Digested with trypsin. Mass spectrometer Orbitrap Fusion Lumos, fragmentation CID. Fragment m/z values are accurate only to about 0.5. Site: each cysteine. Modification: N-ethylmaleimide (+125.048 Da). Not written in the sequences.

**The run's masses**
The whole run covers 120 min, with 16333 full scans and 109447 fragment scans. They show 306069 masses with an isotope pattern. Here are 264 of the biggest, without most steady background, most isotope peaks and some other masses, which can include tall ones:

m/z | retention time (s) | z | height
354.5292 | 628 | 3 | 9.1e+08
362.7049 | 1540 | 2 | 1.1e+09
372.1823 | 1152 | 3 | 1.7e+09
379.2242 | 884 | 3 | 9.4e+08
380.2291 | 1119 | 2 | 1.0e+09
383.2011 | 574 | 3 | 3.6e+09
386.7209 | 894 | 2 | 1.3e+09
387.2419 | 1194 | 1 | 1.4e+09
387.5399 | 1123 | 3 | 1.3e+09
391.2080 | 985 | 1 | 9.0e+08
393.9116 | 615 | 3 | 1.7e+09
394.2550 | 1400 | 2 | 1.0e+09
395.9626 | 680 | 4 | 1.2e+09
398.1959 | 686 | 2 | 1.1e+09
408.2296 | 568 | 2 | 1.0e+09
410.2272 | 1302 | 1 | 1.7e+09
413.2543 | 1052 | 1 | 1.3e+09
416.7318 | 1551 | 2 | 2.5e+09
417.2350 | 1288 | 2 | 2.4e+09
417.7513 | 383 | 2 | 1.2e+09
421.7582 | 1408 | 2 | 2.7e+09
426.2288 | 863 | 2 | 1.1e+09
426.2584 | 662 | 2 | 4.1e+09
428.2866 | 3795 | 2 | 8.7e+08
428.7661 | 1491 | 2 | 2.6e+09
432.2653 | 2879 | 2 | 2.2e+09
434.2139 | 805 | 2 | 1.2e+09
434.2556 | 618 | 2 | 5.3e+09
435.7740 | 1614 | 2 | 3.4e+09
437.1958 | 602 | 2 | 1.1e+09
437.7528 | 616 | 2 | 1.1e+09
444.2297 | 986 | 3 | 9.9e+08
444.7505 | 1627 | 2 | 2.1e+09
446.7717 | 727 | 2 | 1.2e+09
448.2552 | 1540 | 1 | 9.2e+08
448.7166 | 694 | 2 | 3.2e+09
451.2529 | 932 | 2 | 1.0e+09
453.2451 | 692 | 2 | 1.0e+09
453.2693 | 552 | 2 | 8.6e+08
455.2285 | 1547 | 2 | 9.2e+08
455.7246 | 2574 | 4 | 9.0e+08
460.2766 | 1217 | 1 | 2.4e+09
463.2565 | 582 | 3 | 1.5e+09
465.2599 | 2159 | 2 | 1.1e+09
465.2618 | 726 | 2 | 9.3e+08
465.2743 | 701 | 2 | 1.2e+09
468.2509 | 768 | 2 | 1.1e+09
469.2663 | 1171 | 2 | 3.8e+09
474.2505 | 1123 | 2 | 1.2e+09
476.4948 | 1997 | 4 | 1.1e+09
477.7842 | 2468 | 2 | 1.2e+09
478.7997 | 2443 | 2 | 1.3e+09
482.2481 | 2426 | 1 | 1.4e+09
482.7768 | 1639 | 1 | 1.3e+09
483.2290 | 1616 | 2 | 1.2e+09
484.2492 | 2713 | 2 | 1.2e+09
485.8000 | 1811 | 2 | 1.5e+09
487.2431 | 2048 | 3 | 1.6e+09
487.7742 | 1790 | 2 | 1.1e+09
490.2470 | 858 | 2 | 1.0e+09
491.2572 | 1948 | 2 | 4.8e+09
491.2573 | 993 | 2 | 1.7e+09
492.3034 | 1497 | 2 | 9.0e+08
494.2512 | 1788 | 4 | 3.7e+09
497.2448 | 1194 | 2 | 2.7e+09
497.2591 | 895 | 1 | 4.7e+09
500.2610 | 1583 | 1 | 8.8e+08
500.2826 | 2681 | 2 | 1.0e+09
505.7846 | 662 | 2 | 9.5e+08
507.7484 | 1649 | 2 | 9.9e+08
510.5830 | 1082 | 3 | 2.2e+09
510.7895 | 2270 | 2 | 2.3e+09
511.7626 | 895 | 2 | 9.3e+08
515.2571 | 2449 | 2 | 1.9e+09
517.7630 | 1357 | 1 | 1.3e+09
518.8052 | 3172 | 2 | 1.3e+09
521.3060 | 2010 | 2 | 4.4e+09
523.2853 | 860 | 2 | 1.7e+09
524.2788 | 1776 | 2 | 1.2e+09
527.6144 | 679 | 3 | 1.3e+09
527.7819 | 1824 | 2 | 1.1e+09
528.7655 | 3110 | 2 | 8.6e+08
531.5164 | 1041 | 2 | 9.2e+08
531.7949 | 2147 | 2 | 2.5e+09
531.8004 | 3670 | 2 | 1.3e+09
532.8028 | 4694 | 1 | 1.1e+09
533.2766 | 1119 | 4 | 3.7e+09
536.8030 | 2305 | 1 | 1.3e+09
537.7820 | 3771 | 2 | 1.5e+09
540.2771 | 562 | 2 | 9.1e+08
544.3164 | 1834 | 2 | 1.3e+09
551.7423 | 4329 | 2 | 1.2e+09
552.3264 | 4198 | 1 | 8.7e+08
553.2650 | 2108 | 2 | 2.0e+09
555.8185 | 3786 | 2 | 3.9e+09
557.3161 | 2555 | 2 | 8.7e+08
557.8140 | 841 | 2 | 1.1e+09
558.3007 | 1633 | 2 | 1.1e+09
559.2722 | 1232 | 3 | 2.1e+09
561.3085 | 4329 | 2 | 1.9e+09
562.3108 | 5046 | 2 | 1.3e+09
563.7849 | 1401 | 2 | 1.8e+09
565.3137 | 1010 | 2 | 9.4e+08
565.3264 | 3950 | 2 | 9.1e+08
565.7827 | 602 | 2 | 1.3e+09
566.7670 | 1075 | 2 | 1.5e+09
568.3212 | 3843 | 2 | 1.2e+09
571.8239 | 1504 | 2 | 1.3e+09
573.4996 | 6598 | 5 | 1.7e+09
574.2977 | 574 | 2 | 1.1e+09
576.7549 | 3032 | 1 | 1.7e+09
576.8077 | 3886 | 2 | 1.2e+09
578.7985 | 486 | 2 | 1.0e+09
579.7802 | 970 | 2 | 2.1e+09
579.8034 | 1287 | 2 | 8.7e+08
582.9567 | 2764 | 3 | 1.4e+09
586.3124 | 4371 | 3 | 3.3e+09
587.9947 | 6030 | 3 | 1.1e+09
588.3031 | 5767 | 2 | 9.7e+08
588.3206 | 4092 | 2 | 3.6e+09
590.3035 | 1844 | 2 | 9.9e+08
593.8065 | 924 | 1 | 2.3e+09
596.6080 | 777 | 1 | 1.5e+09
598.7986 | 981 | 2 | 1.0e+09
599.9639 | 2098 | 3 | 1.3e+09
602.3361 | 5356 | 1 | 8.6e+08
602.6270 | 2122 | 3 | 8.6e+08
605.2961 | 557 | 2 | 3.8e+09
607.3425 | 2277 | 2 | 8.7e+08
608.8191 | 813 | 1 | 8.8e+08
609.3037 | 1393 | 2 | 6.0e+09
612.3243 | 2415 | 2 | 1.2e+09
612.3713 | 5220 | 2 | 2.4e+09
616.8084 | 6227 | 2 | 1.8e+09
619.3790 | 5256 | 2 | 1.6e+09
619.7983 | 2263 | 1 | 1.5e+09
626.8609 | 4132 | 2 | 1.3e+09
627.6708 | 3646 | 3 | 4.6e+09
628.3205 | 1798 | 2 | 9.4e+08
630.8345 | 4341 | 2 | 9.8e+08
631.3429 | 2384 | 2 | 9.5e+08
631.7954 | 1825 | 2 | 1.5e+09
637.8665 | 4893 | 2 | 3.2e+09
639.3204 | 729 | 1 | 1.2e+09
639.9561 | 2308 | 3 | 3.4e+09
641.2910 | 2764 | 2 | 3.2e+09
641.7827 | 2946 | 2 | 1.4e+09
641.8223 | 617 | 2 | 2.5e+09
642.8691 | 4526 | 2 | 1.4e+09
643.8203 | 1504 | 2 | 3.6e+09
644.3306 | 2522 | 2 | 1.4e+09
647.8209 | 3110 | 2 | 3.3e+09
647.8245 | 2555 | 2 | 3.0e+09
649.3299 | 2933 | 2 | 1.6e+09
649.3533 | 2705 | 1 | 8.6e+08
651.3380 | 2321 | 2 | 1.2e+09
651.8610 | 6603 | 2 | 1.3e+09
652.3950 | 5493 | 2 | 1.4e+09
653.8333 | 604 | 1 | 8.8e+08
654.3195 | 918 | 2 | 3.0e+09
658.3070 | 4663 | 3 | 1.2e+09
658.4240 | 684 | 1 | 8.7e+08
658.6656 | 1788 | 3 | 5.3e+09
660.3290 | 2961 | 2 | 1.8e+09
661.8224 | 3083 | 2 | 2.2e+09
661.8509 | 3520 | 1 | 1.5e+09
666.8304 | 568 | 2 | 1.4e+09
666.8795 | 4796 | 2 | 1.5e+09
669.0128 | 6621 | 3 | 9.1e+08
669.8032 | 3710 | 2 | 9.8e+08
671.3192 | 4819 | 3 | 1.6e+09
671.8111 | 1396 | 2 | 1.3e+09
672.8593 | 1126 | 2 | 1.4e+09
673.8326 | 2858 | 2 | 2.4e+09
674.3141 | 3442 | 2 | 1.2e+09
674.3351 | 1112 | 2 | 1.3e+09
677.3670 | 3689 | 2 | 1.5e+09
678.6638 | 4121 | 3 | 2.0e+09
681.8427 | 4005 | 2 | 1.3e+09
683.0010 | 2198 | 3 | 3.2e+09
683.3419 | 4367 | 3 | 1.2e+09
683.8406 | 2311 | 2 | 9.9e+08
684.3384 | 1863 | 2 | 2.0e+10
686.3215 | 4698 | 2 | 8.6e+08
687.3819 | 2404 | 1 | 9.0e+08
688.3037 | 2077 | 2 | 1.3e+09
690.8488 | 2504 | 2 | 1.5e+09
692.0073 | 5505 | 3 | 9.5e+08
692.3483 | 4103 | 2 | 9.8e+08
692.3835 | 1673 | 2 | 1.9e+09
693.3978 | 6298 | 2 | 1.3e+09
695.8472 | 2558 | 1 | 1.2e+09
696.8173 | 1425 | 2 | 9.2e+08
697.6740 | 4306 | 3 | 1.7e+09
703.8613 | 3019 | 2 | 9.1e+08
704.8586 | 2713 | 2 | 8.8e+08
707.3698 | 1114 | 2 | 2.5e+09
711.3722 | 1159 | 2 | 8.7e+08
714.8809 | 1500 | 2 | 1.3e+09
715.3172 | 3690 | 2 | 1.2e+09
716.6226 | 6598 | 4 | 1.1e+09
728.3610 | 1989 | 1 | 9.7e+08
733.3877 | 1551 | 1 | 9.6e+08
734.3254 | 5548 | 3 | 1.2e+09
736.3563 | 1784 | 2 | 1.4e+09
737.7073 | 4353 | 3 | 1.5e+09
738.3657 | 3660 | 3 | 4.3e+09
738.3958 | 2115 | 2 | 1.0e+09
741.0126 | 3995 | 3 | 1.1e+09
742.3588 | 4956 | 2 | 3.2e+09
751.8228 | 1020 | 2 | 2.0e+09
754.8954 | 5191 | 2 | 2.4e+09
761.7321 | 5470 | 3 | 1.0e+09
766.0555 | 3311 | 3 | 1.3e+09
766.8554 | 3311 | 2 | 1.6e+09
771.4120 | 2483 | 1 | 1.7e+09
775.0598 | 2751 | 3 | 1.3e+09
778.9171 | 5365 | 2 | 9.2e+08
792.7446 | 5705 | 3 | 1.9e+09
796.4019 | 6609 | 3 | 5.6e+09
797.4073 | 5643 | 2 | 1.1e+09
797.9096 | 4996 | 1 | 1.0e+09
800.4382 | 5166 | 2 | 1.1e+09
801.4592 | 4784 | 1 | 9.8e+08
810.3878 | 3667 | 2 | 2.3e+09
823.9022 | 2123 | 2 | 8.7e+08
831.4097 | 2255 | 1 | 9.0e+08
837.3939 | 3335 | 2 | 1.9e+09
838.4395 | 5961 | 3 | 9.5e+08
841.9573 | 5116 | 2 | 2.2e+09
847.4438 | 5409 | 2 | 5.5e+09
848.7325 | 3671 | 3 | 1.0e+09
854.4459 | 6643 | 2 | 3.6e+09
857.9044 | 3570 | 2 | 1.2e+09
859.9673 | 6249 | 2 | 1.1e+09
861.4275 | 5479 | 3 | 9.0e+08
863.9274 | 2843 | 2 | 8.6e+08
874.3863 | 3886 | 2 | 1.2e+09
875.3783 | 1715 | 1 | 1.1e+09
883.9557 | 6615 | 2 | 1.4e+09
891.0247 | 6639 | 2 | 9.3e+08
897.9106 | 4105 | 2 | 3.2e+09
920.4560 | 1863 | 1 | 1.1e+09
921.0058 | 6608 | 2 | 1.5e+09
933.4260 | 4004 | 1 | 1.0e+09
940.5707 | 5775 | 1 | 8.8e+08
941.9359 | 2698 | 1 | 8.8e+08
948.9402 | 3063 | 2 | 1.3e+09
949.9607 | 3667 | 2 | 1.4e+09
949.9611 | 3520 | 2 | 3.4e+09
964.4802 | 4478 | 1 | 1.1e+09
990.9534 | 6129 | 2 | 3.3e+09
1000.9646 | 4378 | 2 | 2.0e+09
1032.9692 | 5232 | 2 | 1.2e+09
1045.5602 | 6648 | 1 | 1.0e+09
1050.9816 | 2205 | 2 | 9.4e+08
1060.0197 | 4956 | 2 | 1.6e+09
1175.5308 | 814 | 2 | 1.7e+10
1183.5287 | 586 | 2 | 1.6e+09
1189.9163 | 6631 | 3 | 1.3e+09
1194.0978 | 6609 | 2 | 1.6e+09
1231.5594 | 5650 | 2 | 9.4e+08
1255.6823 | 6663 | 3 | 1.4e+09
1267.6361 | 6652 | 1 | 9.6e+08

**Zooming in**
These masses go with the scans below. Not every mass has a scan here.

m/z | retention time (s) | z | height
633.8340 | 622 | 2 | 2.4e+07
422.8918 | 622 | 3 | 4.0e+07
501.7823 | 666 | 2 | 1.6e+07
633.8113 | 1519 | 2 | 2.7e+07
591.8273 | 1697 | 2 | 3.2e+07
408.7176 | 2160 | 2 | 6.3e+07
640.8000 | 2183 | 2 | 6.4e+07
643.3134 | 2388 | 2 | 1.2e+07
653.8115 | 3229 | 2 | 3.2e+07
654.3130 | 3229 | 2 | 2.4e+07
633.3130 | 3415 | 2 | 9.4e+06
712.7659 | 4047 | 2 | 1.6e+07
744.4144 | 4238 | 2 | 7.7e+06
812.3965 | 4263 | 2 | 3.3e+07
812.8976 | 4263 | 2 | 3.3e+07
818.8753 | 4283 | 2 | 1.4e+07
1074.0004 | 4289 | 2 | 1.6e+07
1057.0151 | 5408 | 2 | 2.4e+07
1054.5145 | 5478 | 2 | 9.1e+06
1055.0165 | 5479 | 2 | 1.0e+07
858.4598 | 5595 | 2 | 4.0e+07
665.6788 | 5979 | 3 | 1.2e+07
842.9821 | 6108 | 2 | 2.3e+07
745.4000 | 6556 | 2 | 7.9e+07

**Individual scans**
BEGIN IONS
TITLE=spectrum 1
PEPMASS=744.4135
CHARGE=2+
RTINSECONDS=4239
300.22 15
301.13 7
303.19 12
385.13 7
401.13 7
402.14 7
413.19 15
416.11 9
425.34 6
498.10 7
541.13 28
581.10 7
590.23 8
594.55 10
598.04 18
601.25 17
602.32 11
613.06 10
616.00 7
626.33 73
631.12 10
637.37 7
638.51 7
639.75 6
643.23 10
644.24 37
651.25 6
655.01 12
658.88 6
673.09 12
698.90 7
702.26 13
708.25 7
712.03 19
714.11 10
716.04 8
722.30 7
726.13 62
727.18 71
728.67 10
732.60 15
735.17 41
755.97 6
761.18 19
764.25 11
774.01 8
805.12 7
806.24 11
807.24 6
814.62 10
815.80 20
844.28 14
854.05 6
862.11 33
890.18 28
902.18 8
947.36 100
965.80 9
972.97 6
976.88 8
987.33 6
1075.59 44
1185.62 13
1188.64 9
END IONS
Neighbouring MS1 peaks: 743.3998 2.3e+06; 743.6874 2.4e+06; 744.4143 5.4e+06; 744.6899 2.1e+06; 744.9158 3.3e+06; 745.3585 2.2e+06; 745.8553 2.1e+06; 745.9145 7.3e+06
Matched peaks: 303.19 y3; 416.11 y4; 626.33 y6; 727.18 y7; 890.18 y8; 947.36 y9; 1075.59 y10; 1188.64 y11; 644.24 y12++; 300.22 b3; 413.19 b4; 541.13 b5; 598.04 b6; 761.18 b7; 862.11 b8; 1185.62 b11; 581.10 b6-NH3; 844.28 b8-H2O; 385.13 a4; 735.17 precursor-H2O++
Peptide: AEVLQGYTPIIGAR
Conf.: 99%
Alternative assignments: none in contention

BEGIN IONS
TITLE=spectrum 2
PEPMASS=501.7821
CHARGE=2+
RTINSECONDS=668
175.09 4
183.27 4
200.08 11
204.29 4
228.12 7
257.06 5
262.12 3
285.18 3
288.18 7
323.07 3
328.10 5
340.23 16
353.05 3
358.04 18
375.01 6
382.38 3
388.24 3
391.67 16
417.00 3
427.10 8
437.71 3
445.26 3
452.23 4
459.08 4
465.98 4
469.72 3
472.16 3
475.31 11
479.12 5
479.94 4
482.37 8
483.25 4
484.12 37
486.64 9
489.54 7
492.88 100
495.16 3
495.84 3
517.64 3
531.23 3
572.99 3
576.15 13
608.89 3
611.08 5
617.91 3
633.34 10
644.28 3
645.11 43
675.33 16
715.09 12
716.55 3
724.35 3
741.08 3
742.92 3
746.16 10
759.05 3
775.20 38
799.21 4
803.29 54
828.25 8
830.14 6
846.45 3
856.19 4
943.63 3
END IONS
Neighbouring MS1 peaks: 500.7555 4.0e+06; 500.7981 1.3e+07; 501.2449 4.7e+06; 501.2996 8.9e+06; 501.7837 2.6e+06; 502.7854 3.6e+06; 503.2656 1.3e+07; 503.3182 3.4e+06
Matched peaks: 388.24 y4; 475.31 y5; 576.15 y6; 675.33 y7; 746.16 y8; 803.29 y9; 200.08 b2; 257.06 b3; 328.10 b4; 427.10 b5; 799.21 b9; 856.19 b10; 492.88 precursor-H2O++
Peptide: AQGAVTSALGK
Conf.: 99%
Alternative assignments: none in contention

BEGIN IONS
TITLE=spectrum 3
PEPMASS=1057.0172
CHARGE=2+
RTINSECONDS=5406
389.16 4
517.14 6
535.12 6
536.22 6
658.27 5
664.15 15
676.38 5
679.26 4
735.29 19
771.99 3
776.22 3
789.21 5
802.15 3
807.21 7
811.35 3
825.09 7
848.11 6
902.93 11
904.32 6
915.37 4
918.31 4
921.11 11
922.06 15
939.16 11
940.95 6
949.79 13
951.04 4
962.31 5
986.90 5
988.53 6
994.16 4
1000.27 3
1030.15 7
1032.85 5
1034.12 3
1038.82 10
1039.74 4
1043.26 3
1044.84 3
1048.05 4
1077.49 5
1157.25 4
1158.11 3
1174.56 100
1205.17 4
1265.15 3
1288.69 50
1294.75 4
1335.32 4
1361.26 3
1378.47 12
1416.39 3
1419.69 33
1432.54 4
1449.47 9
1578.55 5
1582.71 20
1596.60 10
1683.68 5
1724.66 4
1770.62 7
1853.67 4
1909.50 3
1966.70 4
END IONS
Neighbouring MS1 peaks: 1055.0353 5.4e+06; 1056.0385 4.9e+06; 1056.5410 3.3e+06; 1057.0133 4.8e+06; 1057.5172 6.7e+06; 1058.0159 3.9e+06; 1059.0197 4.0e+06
Matched peaks: 389.16 y3; 517.14 y4; 664.15 y5; 735.29 y6; 962.31 y8; 1077.49 y9; 1174.56 y10; 1288.69 y11; 1419.69 y12; 1582.71 y13; 1683.68 y14; 1770.62 y15; 949.79 y16++; 825.09 b7; 939.16 b8; 1378.47 b12; 1449.47 b13; 1596.60 b14; 1724.66 b15; 1853.67 b16; 1966.70 b17; 676.38 b6-H2O; 807.21 b7-H2O; 921.11 b8-H2O; 922.06 b8-NH3; 1432.54 b13-NH3; 1578.55 b14-H2O; 1048.05 precursor-H2O++
Peptide: TLQSTYMNPDNLAFQEIK
Conf.: 99%
Alternative assignments: none in contention

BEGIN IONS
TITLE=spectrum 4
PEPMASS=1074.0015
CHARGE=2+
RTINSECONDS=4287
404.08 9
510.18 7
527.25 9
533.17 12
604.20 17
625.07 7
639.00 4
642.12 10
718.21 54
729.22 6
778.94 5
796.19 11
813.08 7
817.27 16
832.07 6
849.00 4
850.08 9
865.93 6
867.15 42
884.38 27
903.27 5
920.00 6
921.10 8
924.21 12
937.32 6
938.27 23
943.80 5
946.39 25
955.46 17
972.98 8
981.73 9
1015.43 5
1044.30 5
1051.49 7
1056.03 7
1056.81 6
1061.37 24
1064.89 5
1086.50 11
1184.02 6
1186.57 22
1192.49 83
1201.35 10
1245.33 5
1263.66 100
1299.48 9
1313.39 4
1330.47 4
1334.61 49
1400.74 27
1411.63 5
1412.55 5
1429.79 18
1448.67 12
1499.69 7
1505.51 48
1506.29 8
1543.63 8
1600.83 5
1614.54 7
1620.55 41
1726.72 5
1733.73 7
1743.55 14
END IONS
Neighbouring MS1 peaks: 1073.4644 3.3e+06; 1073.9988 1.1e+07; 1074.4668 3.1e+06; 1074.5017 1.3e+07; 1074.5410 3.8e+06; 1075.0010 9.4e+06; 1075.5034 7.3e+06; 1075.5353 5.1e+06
Matched peaks: 404.08 y4; 533.17 y5; 604.20 y6; 718.21 y7; 817.27 y8; 946.39 y9; 1061.37 y10; 1192.49 y11; 1263.66 y12; 1334.61 y13; 1448.67 y14; 1505.51 y15; 1620.55 y16; 1733.73 y17; 924.21 y18++; 981.73 y19++; 527.25 b5; 642.12 b6; 813.08 b8; 884.38 b9; 955.46 b10; 1086.50 b11; 1201.35 b12; 1330.47 b13; 1543.63 b15; 1614.54 b16; 1743.55 b17; 1044.30 y10-NH3; 1245.33 y12-H2O; 972.98 y19-H2O++; 510.18 b5-NH3; 625.07 b6-NH3; 796.19 b8-NH3; 937.32 b10-H2O; 938.27 b10-NH3; 1313.39 b13-NH3; 1411.63 b14-H2O; 1412.55 b14-NH3; 1726.72 b17-NH3; 867.15 y17++ or b9-NH3; 1064.89 precursor-H2O++
Peptide: ALDNLDGNAAMDEVNAEGSLK
Conf.: 99%
Alternative assignments: none in contention

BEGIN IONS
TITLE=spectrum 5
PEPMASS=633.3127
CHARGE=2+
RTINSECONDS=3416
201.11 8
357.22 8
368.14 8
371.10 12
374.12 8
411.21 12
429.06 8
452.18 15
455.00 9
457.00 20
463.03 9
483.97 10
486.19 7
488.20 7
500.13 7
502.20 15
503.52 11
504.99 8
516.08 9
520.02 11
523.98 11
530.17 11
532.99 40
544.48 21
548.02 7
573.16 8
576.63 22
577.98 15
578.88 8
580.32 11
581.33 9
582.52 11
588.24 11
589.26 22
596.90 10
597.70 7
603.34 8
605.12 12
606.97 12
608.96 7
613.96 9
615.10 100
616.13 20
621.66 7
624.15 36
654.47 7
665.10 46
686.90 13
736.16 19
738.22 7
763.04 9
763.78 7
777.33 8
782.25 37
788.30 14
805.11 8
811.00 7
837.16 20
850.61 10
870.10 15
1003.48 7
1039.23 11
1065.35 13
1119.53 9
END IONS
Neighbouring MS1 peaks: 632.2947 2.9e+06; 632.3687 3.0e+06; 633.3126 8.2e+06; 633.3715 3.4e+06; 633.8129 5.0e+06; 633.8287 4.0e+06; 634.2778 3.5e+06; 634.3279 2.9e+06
Matched peaks: 374.12 y3; 577.98 y5; 665.10 y6; 736.16 y7; 837.16 y8; 1065.35 y9; 532.99 y9++; 576.63 y10++; 201.11 b2; 429.06 b3; 530.17 b4; 624.15 precursor-H2O++
Peptide: LSCTASGFNIK
Conf.: 99%
Alternative assignments: none in contention

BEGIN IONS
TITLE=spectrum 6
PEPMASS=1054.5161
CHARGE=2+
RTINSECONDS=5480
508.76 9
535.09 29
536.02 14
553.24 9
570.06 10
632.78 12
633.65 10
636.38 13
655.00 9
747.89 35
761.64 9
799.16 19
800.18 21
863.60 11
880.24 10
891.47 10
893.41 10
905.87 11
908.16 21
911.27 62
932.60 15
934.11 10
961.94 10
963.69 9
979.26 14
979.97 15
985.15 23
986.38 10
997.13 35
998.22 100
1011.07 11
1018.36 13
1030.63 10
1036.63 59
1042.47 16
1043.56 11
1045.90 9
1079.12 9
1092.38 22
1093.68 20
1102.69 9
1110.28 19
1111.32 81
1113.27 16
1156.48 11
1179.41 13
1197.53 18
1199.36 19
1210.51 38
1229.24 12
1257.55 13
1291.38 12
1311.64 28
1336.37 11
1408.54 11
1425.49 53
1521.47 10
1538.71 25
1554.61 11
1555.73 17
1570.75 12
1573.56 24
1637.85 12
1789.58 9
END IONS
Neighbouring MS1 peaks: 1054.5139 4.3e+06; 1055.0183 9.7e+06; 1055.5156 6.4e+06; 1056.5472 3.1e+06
Matched peaks: 747.89 y7; 911.27 y8; 998.22 y9; 1111.32 y10; 1210.51 y11; 1311.64 y12; 1425.49 y13; 1538.71 y14; 1637.85 y15; 570.06 b5; 1110.28 b10; 1197.53 b11; 1789.58 b16; 1408.54 y13-NH3; 1521.47 y14-NH3; 553.24 b5-NH3; 880.24 b8-H2O; 979.26 b9-H2O; 1092.38 b10-H2O; 1179.41 b11-H2O; 997.13 b9 or y18++
Peptide: NEVQVINTVLSYDENASGR
Conf.: 99%
Alternative assignments: none in contention

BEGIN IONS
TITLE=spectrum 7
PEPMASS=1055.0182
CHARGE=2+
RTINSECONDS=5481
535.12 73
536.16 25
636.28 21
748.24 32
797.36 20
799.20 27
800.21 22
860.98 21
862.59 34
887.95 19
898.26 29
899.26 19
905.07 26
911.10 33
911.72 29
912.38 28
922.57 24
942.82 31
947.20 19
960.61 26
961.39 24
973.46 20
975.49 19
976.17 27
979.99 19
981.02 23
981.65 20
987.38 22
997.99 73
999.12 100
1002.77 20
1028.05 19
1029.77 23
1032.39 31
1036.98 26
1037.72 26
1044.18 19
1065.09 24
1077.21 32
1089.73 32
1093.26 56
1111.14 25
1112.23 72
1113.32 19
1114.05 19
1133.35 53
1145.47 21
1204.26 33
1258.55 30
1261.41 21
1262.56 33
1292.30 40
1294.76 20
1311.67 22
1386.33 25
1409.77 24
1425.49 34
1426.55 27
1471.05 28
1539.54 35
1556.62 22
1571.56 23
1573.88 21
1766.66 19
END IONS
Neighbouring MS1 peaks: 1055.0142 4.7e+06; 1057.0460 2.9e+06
Matched peaks: nothing assigned
Peptide: unidentified

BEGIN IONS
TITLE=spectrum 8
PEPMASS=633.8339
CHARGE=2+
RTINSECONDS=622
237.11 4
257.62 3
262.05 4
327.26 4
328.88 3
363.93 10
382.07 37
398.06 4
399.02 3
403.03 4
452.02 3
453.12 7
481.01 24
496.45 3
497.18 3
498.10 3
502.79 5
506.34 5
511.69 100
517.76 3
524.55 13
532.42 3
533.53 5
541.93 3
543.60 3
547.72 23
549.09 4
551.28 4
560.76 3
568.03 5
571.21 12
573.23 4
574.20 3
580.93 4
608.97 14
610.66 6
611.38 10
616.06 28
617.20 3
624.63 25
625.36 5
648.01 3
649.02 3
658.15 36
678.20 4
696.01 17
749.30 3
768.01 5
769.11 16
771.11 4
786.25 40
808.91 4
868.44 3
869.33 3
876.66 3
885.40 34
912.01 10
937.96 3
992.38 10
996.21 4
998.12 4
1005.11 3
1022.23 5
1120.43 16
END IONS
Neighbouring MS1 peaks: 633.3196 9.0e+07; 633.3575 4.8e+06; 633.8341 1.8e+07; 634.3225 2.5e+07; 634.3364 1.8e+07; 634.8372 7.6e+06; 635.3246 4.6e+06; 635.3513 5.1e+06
Matched peaks: 403.03 y3; 571.21 y5; 658.15 y6; 786.25 y7; 885.40 y8; 511.69 y9++; 382.07 b3; 481.01 b4; 992.38 b9; 1120.43 b10; 363.93 b3-H2O; 678.20 b6-H2O; 453.12 a4; 624.63 precursor-H2O++
Peptide: MIHVQSPAQQK
Conf.: 99%
Alternative assignments: none in contention

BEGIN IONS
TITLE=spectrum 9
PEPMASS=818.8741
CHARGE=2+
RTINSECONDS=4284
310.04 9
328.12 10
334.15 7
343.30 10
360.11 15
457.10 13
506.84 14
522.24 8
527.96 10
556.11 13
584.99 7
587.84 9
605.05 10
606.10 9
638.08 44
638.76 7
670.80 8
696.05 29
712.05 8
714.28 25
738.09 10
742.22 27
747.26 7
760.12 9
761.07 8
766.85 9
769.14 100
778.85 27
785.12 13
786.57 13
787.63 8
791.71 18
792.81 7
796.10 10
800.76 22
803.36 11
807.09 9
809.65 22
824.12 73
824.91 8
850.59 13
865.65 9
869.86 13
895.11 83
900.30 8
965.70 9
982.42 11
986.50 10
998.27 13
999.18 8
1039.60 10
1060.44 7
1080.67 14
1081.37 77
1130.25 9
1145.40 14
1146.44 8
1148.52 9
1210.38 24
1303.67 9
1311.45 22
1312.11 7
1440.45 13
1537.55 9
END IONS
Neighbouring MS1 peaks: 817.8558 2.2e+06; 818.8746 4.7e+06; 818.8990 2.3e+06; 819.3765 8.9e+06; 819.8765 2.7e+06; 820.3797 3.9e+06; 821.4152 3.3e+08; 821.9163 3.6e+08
Matched peaks: 360.11 y3; 638.08 y5; 824.12 y7; 895.11 y8; 1081.37 y9; 1210.38 y10; 1311.45 y11; 1440.45 y12; 1537.55 y13; 769.14 y13++; 556.11 b5; 742.22 b6; 1130.25 b10; 714.28 a6; 809.65 precursor-H2O++
Peptide: VPETEWAGEMFANR
Conf.: 99%
Alternative assignments: none in contention

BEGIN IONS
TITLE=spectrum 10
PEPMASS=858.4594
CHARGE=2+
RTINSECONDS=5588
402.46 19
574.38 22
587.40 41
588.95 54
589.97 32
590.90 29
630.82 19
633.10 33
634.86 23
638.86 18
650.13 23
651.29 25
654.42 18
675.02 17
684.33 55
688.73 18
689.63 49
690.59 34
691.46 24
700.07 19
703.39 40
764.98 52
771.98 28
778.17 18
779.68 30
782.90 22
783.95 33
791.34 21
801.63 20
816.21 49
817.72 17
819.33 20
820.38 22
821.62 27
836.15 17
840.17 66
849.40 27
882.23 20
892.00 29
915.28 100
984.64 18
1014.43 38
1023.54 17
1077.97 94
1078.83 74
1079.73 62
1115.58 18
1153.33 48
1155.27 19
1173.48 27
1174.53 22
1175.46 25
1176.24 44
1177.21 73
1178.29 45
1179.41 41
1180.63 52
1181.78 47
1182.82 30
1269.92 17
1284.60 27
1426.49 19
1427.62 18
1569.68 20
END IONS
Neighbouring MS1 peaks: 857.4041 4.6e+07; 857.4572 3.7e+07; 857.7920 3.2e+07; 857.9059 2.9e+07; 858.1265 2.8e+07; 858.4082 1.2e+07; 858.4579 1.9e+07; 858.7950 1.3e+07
Matched peaks: 574.38 y6; 703.39 y7; 816.21 y8; 915.28 y9; 1014.43 y10; 1115.58 y11; 1569.68 b15; 882.23 b8-H2O; 849.40 precursor-H2O++
Peptide: EIEDNTVVLEIASGVK
Conf.: 80%
Alternative assignments: none in contention

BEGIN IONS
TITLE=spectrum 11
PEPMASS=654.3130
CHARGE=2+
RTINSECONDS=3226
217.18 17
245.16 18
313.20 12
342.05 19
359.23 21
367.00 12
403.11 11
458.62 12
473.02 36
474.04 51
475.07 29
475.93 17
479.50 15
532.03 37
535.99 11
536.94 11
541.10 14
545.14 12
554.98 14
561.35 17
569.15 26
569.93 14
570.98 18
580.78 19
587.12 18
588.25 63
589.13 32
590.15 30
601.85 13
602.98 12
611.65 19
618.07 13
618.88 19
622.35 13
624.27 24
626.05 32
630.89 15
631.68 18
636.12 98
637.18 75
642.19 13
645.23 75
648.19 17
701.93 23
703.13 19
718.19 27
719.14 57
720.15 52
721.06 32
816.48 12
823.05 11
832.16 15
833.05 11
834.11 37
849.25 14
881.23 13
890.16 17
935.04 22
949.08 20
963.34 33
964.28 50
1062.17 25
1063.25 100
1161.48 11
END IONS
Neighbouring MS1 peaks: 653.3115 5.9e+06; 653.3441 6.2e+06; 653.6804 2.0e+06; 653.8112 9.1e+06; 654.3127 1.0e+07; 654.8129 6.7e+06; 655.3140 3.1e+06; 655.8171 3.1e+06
Matched peaks: 359.23 y3; 474.04 y4; 963.34 y8; 532.03 y9++; 588.25 y10++; 245.16 b2; 342.05 y3-NH3; 217.18 a2
Peptide: MIVDMNEDIAR via the M+1 peak
Conf.: 55%
Alternative assignments: MIVDMN[+0.9840]EDIAR (40%)
The 1 Da shift has two readings: isotope or deamidation.

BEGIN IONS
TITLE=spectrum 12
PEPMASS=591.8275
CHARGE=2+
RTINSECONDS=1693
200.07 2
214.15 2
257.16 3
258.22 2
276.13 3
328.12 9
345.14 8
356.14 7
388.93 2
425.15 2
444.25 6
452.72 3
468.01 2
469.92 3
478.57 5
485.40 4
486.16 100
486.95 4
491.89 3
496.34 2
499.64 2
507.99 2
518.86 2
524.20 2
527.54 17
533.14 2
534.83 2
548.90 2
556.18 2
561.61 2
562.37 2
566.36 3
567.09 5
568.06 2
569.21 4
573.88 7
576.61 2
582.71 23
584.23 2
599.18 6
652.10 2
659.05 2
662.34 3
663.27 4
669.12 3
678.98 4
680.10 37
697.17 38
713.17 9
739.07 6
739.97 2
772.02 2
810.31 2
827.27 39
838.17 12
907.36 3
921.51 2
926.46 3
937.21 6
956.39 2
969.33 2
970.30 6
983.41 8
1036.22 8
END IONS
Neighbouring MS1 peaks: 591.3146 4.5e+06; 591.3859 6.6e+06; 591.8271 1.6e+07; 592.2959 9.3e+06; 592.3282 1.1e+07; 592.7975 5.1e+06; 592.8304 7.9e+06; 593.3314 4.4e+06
Matched peaks: 276.13 y2; 486.16 y4; 599.18 y5; 713.17 y6; 827.27 y7; 926.46 y8; 983.41 y9; 527.54 y10++; 200.07 b3; 356.14 b5; 469.92 b6; 584.23 b7; 697.17 b8; 907.36 b10; 567.09 b7-NH3; 680.10 b8-NH3; 328.12 a5; 582.71 precursor-H2O++; 568.06 b7-NH3 iso1
Peptide: AGAGVNNIPLEK
Conf.: 99%
Alternative assignments: none in contention

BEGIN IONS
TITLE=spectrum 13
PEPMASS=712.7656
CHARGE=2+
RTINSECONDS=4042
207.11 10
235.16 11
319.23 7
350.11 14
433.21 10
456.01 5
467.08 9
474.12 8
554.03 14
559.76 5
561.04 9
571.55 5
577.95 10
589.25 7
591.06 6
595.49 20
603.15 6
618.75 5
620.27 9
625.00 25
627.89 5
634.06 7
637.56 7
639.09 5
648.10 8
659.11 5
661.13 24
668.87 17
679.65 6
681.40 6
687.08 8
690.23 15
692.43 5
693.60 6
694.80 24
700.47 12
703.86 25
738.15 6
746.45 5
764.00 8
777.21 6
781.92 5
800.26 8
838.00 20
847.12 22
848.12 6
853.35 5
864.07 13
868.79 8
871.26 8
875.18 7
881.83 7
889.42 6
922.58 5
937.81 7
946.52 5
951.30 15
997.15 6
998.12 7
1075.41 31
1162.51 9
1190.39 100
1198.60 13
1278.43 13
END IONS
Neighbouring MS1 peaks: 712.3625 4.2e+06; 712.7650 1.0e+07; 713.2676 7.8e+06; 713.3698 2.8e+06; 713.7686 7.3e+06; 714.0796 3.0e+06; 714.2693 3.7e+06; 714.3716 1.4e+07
Matched peaks: 319.23 y3; 433.21 y4; 661.13 y5; 1075.41 y7; 1190.39 y8; 235.16 b2; 350.11 b3; 1278.43 b9; 207.11 a2; 703.86 precursor-H2O++
Peptide: SFDCWCNGDK
Conf.: 99%
Alternative assignments: none in contention

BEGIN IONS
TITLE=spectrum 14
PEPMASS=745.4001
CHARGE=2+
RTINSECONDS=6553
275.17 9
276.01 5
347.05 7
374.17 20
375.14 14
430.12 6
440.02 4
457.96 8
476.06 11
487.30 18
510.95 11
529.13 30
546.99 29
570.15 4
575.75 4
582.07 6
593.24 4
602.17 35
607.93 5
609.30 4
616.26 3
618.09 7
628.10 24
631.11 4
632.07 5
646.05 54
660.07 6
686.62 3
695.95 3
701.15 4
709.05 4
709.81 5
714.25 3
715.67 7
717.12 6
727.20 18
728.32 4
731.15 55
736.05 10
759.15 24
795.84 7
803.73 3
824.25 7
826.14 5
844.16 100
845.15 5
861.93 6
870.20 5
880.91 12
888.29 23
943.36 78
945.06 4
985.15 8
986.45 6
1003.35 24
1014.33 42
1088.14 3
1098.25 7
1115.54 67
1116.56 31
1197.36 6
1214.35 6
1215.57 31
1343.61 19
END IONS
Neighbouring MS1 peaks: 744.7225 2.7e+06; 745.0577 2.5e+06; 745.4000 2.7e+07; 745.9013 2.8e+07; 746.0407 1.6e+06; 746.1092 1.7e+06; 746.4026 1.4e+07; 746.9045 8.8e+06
Matched peaks: 275.17 y2; 374.17 y3; 487.30 y4; 602.17 y5; 731.15 y6; 844.16 y7; 943.36 y8; 1014.33 y9; 1115.54 y10; 607.93 y11++; 476.06 b5; 546.99 b6; 646.05 b7; 759.15 b8; 888.29 b9; 1003.35 b10; 1215.57 b12; 1343.61 b13; 714.25 y6-NH3; 457.96 b5-H2O; 529.13 b6-H2O; 628.10 b7-H2O; 870.20 b9-H2O; 985.15 b10-H2O; 347.05 a4; 618.09 a7; 736.05 precursor-H2O++; 845.15 y7 iso1; 1116.56 y10 iso1
Peptide: SGMVTAVIEDLVQK
Conf.: 99%
Alternative assignments: none in contention

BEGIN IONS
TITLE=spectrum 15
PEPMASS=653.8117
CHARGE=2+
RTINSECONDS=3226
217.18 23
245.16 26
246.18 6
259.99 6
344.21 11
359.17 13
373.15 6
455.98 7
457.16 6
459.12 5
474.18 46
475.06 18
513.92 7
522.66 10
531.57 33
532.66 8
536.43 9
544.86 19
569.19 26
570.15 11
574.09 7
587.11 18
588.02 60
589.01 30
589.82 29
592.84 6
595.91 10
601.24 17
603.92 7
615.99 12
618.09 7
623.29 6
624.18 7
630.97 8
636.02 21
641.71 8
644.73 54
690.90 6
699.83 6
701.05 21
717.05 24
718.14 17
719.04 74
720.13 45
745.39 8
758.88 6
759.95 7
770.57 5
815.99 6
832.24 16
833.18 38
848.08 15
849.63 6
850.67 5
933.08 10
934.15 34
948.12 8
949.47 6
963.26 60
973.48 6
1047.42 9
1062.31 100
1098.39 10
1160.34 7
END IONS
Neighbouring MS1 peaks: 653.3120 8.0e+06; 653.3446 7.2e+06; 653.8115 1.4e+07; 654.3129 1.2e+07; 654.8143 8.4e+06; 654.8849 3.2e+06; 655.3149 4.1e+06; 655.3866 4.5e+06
Matched peaks: 359.17 y3; 474.18 y4; 717.05 y6; 848.08 y7; 963.26 y8; 1062.31 y9; 531.57 y9++; 588.02 y10++; 245.16 b2; 344.21 b3; 459.12 b4; 833.18 b7; 948.12 b8; 455.98 y4-H2O; 522.66 y9-H2O++; 644.73 precursor-H2O++; 475.06 y4 iso1
Peptide: MIVDMNEDIAR
Conf.: 90%
Alternative assignments: none in contention

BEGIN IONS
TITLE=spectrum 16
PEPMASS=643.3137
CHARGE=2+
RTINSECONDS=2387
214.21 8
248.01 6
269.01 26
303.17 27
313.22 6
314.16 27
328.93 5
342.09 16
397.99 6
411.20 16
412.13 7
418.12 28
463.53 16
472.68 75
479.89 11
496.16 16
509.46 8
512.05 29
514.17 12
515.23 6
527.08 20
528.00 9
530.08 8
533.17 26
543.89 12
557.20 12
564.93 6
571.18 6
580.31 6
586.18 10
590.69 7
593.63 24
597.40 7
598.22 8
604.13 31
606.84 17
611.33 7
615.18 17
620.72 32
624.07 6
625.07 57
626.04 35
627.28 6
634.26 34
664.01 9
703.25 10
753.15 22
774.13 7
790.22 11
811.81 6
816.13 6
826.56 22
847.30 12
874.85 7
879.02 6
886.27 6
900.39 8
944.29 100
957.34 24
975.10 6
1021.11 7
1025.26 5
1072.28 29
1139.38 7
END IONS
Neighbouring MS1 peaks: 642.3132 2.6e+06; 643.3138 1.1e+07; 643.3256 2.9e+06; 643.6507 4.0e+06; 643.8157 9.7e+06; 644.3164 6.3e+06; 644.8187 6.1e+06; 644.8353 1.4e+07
Matched peaks: 303.17 y2; 418.12 y3; 533.17 y4; 604.13 y5; 703.25 y6; 790.22 y7; 847.30 y8; 944.29 y9; 472.68 y9++; 342.09 b2; 496.16 b4; 753.15 b7; 1139.38 b10; 586.18 y5-H2O; 314.16 a2; 411.20 a3; 634.26 precursor-H2O++
Peptide: CIPGSVADDRK
Conf.: 99%
Alternative assignments: none in contention

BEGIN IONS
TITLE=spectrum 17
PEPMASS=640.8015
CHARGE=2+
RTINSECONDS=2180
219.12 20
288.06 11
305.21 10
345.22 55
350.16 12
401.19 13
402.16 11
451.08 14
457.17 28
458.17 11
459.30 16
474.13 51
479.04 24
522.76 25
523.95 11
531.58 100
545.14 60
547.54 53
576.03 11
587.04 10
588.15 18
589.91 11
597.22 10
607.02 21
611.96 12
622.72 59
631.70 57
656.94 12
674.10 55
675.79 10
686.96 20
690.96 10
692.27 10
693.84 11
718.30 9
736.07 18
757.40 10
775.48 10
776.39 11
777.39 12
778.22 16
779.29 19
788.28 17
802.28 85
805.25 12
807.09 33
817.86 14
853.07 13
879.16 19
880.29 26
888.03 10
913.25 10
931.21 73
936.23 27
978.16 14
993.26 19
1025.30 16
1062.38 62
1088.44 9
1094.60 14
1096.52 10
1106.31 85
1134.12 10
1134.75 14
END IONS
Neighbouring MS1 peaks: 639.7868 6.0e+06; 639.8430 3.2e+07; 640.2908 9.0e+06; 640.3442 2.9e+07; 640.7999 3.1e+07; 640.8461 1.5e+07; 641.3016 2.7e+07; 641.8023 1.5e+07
Matched peaks: 288.06 y2; 345.22 y3; 474.13 y4; 545.14 y5; 674.10 y6; 802.28 y7; 931.21 y8; 1062.38 y9; 531.58 y9++; 350.16 b3; 479.04 b4; 607.02 b5; 736.07 b6; 807.09 b7; 936.23 b8; 993.26 b9; 1106.31 b10; 913.25 y8-H2O; 451.08 a4; 631.70 precursor-H2O++
Peptide: FAMEQEAEGIR
Conf.: 99%
Alternative assignments: none in contention

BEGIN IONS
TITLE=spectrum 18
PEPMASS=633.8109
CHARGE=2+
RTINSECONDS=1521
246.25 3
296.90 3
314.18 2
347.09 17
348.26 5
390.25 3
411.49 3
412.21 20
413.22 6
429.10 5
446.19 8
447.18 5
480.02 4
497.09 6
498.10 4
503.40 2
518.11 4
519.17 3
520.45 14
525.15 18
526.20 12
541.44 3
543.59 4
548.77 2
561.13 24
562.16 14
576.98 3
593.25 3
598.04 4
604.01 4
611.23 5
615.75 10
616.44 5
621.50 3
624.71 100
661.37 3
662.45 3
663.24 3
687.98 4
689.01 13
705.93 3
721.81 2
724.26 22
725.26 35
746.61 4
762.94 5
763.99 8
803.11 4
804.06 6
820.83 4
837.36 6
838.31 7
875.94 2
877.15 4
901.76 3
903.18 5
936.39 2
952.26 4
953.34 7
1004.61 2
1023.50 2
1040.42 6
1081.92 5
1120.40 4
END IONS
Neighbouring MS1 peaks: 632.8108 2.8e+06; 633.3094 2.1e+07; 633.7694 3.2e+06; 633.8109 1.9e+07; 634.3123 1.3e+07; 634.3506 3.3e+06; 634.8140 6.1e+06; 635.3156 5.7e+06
Matched peaks: 347.09 y3; 446.19 y4; 561.13 y5; 724.26 y6; 837.36 y7; 314.18 b3; 429.10 b4; 412.21 b4-NH3; 525.15 b5-NH3; 624.71 precursor-H2O++; 413.22 b4-NH3 iso1
Peptide: QGQDLYDVTAR via the M+1 peak
Conf.: 99%
Alternative assignments: none in contention

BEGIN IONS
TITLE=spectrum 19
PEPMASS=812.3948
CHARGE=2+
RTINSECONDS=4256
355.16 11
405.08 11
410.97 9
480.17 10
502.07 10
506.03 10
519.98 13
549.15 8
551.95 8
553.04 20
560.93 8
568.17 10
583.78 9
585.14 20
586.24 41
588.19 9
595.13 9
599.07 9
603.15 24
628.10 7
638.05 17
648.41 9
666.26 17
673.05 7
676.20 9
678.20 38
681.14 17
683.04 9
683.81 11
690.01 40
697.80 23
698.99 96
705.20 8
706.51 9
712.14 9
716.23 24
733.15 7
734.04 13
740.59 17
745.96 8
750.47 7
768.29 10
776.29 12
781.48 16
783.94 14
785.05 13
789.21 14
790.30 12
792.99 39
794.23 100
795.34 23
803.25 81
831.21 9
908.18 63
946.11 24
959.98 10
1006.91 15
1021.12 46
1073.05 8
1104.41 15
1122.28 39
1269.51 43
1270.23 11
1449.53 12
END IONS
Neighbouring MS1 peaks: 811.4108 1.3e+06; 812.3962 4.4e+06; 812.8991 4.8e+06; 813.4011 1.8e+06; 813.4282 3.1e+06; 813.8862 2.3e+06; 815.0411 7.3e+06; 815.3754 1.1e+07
Matched peaks: 405.08 y3; 519.98 y4; 678.20 y6; 792.99 y7; 908.18 y8; 1021.12 y9; 1122.28 y10; 1269.51 y11; 698.99 y12++; 355.16 b3; 502.07 b4; 603.15 b5; 716.23 b6; 831.21 b7; 946.11 b8; 1104.41 b10; 1449.53 b13; 585.14 b5-H2O; 586.24 b5-NH3; 803.25 precursor-H2O++
Peptide: LLQFTLDDGTDTER
Conf.: 99%
Alternative assignments: none in contention

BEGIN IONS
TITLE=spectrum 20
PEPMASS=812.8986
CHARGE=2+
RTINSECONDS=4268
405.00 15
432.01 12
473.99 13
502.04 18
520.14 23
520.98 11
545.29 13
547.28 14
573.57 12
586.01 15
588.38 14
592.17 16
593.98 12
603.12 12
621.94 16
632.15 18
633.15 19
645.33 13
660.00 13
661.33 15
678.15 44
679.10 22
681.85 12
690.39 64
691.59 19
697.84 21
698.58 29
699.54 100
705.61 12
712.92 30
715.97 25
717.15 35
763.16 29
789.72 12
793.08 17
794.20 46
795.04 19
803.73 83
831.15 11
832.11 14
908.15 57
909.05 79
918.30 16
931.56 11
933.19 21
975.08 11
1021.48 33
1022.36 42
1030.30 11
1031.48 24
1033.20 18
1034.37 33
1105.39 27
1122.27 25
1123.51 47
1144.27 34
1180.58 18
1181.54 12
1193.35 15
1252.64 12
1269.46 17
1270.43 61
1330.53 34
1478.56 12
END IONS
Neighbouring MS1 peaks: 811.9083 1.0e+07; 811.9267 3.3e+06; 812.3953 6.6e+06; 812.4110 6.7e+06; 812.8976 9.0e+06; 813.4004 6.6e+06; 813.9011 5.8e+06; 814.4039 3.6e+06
Matched peaks: 405.00 y3; 520.14 y4; 678.15 y6; 793.08 y7; 908.15 y8; 1021.48 y9; 1122.27 y10; 1269.46 y11; 699.54 y12++; 603.12 b5; 831.15 b7; 1105.39 y10-NH3; 502.04 b4 or y4-H2O; 679.10 y6 iso1
Peptide: LLQFTLDDGTDTER via the M+1 peak
Conf.: 99%
Alternative assignments: none in contention

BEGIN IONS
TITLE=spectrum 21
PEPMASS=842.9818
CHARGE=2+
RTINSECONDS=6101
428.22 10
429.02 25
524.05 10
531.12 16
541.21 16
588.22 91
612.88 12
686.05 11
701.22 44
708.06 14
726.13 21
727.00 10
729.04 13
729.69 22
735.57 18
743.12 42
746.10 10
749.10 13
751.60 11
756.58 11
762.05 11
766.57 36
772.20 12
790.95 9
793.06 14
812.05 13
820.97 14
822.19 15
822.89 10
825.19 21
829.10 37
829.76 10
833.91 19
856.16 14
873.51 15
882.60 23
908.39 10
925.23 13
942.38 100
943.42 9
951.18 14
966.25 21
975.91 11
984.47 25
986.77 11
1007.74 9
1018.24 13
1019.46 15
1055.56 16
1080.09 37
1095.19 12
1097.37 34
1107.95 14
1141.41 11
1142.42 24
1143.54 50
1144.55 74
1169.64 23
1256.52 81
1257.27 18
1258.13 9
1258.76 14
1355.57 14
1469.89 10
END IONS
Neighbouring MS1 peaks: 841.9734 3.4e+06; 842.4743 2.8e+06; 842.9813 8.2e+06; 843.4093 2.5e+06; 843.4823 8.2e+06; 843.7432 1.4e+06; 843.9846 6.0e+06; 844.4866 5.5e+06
Matched peaks: 531.12 y5; 588.22 y6; 701.22 y7; 942.38 y9; 1055.56 y10; 1169.64 y11; 1256.52 y12; 1355.57 y13; 429.02 b4; 743.12 b7; 856.16 b8; 1097.37 b10; 726.13 b7-NH3; 966.25 b9-H2O; 833.91 precursor-H2O++; 727.00 b7-NH3 iso1; 943.42 y9 iso1
Peptide: SQNVSNIIQLGGTILK
Conf.: 99%
Alternative assignments: none in contention

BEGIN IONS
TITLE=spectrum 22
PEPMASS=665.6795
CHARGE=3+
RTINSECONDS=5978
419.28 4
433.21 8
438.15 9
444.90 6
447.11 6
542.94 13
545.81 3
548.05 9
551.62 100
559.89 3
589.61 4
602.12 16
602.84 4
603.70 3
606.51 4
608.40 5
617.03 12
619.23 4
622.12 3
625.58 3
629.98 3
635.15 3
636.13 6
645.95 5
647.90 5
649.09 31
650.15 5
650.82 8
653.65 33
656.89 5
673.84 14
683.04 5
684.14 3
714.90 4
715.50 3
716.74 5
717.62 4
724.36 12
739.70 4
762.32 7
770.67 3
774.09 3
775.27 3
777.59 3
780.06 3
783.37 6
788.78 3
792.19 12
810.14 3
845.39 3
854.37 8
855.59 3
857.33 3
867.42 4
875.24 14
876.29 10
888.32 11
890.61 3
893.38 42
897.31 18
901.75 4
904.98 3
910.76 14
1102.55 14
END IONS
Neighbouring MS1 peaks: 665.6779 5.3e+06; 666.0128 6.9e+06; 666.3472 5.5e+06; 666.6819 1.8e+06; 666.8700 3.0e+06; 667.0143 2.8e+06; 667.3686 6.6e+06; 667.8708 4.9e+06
Matched peaks: 548.05 y4; 649.09 y5; 762.32 y6; 1102.55 y9; 551.62 y9++; 602.12 y10++; 622.12 b5; 792.19 b7; 893.38 b8; 447.11 b8++; 673.84 b12++; 724.36 b13++; 788.78 b14++; 910.76 b16++; 875.24 b8-H2O; 438.15 b8-H2O++; 650.15 y5 iso1
Peptide: ELHEIGLTPENLTEMIR
Conf.: 99%
Alternative assignments: none in contention

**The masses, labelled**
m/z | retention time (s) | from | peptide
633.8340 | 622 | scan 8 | MIHVQSPAQQK
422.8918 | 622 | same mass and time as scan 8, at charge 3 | MIHVQSPAQQK
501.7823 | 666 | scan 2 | AQGAVTSALGK
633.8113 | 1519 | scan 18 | QGQDLYDVTAR via the M+1 peak
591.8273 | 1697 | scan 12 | AGAGVNNIPLEK
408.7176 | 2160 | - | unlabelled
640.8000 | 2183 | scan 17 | FAMEQEAEGIR
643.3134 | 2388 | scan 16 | CIPGSVADDRK
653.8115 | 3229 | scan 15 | MIVDMNEDIAR
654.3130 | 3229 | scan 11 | MIVDMNEDIAR via the M+1 peak (uncertain)
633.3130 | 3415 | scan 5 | LSCTASGFNIK
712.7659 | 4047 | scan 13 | SFDCWCNGDK
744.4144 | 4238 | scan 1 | AEVLQGYTPIIGAR
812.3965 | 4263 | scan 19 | LLQFTLDDGTDTER
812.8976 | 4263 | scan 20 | LLQFTLDDGTDTER via the M+1 peak
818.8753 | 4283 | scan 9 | VPETEWAGEMFANR
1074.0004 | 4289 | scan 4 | ALDNLDGNAAMDEVNAEGSLK
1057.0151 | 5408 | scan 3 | TLQSTYMNPDNLAFQEIK
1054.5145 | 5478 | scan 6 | NEVQVINTVLSYDENASGR
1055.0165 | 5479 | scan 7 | unlabelled
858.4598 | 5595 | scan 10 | EIEDNTVVLEIASGVK (uncertain)
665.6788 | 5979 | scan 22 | ELHEIGLTPENLTEMIR
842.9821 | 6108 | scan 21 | SQNVSNIIQLGGTILK
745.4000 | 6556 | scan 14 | SGMVTAVIEDLVQK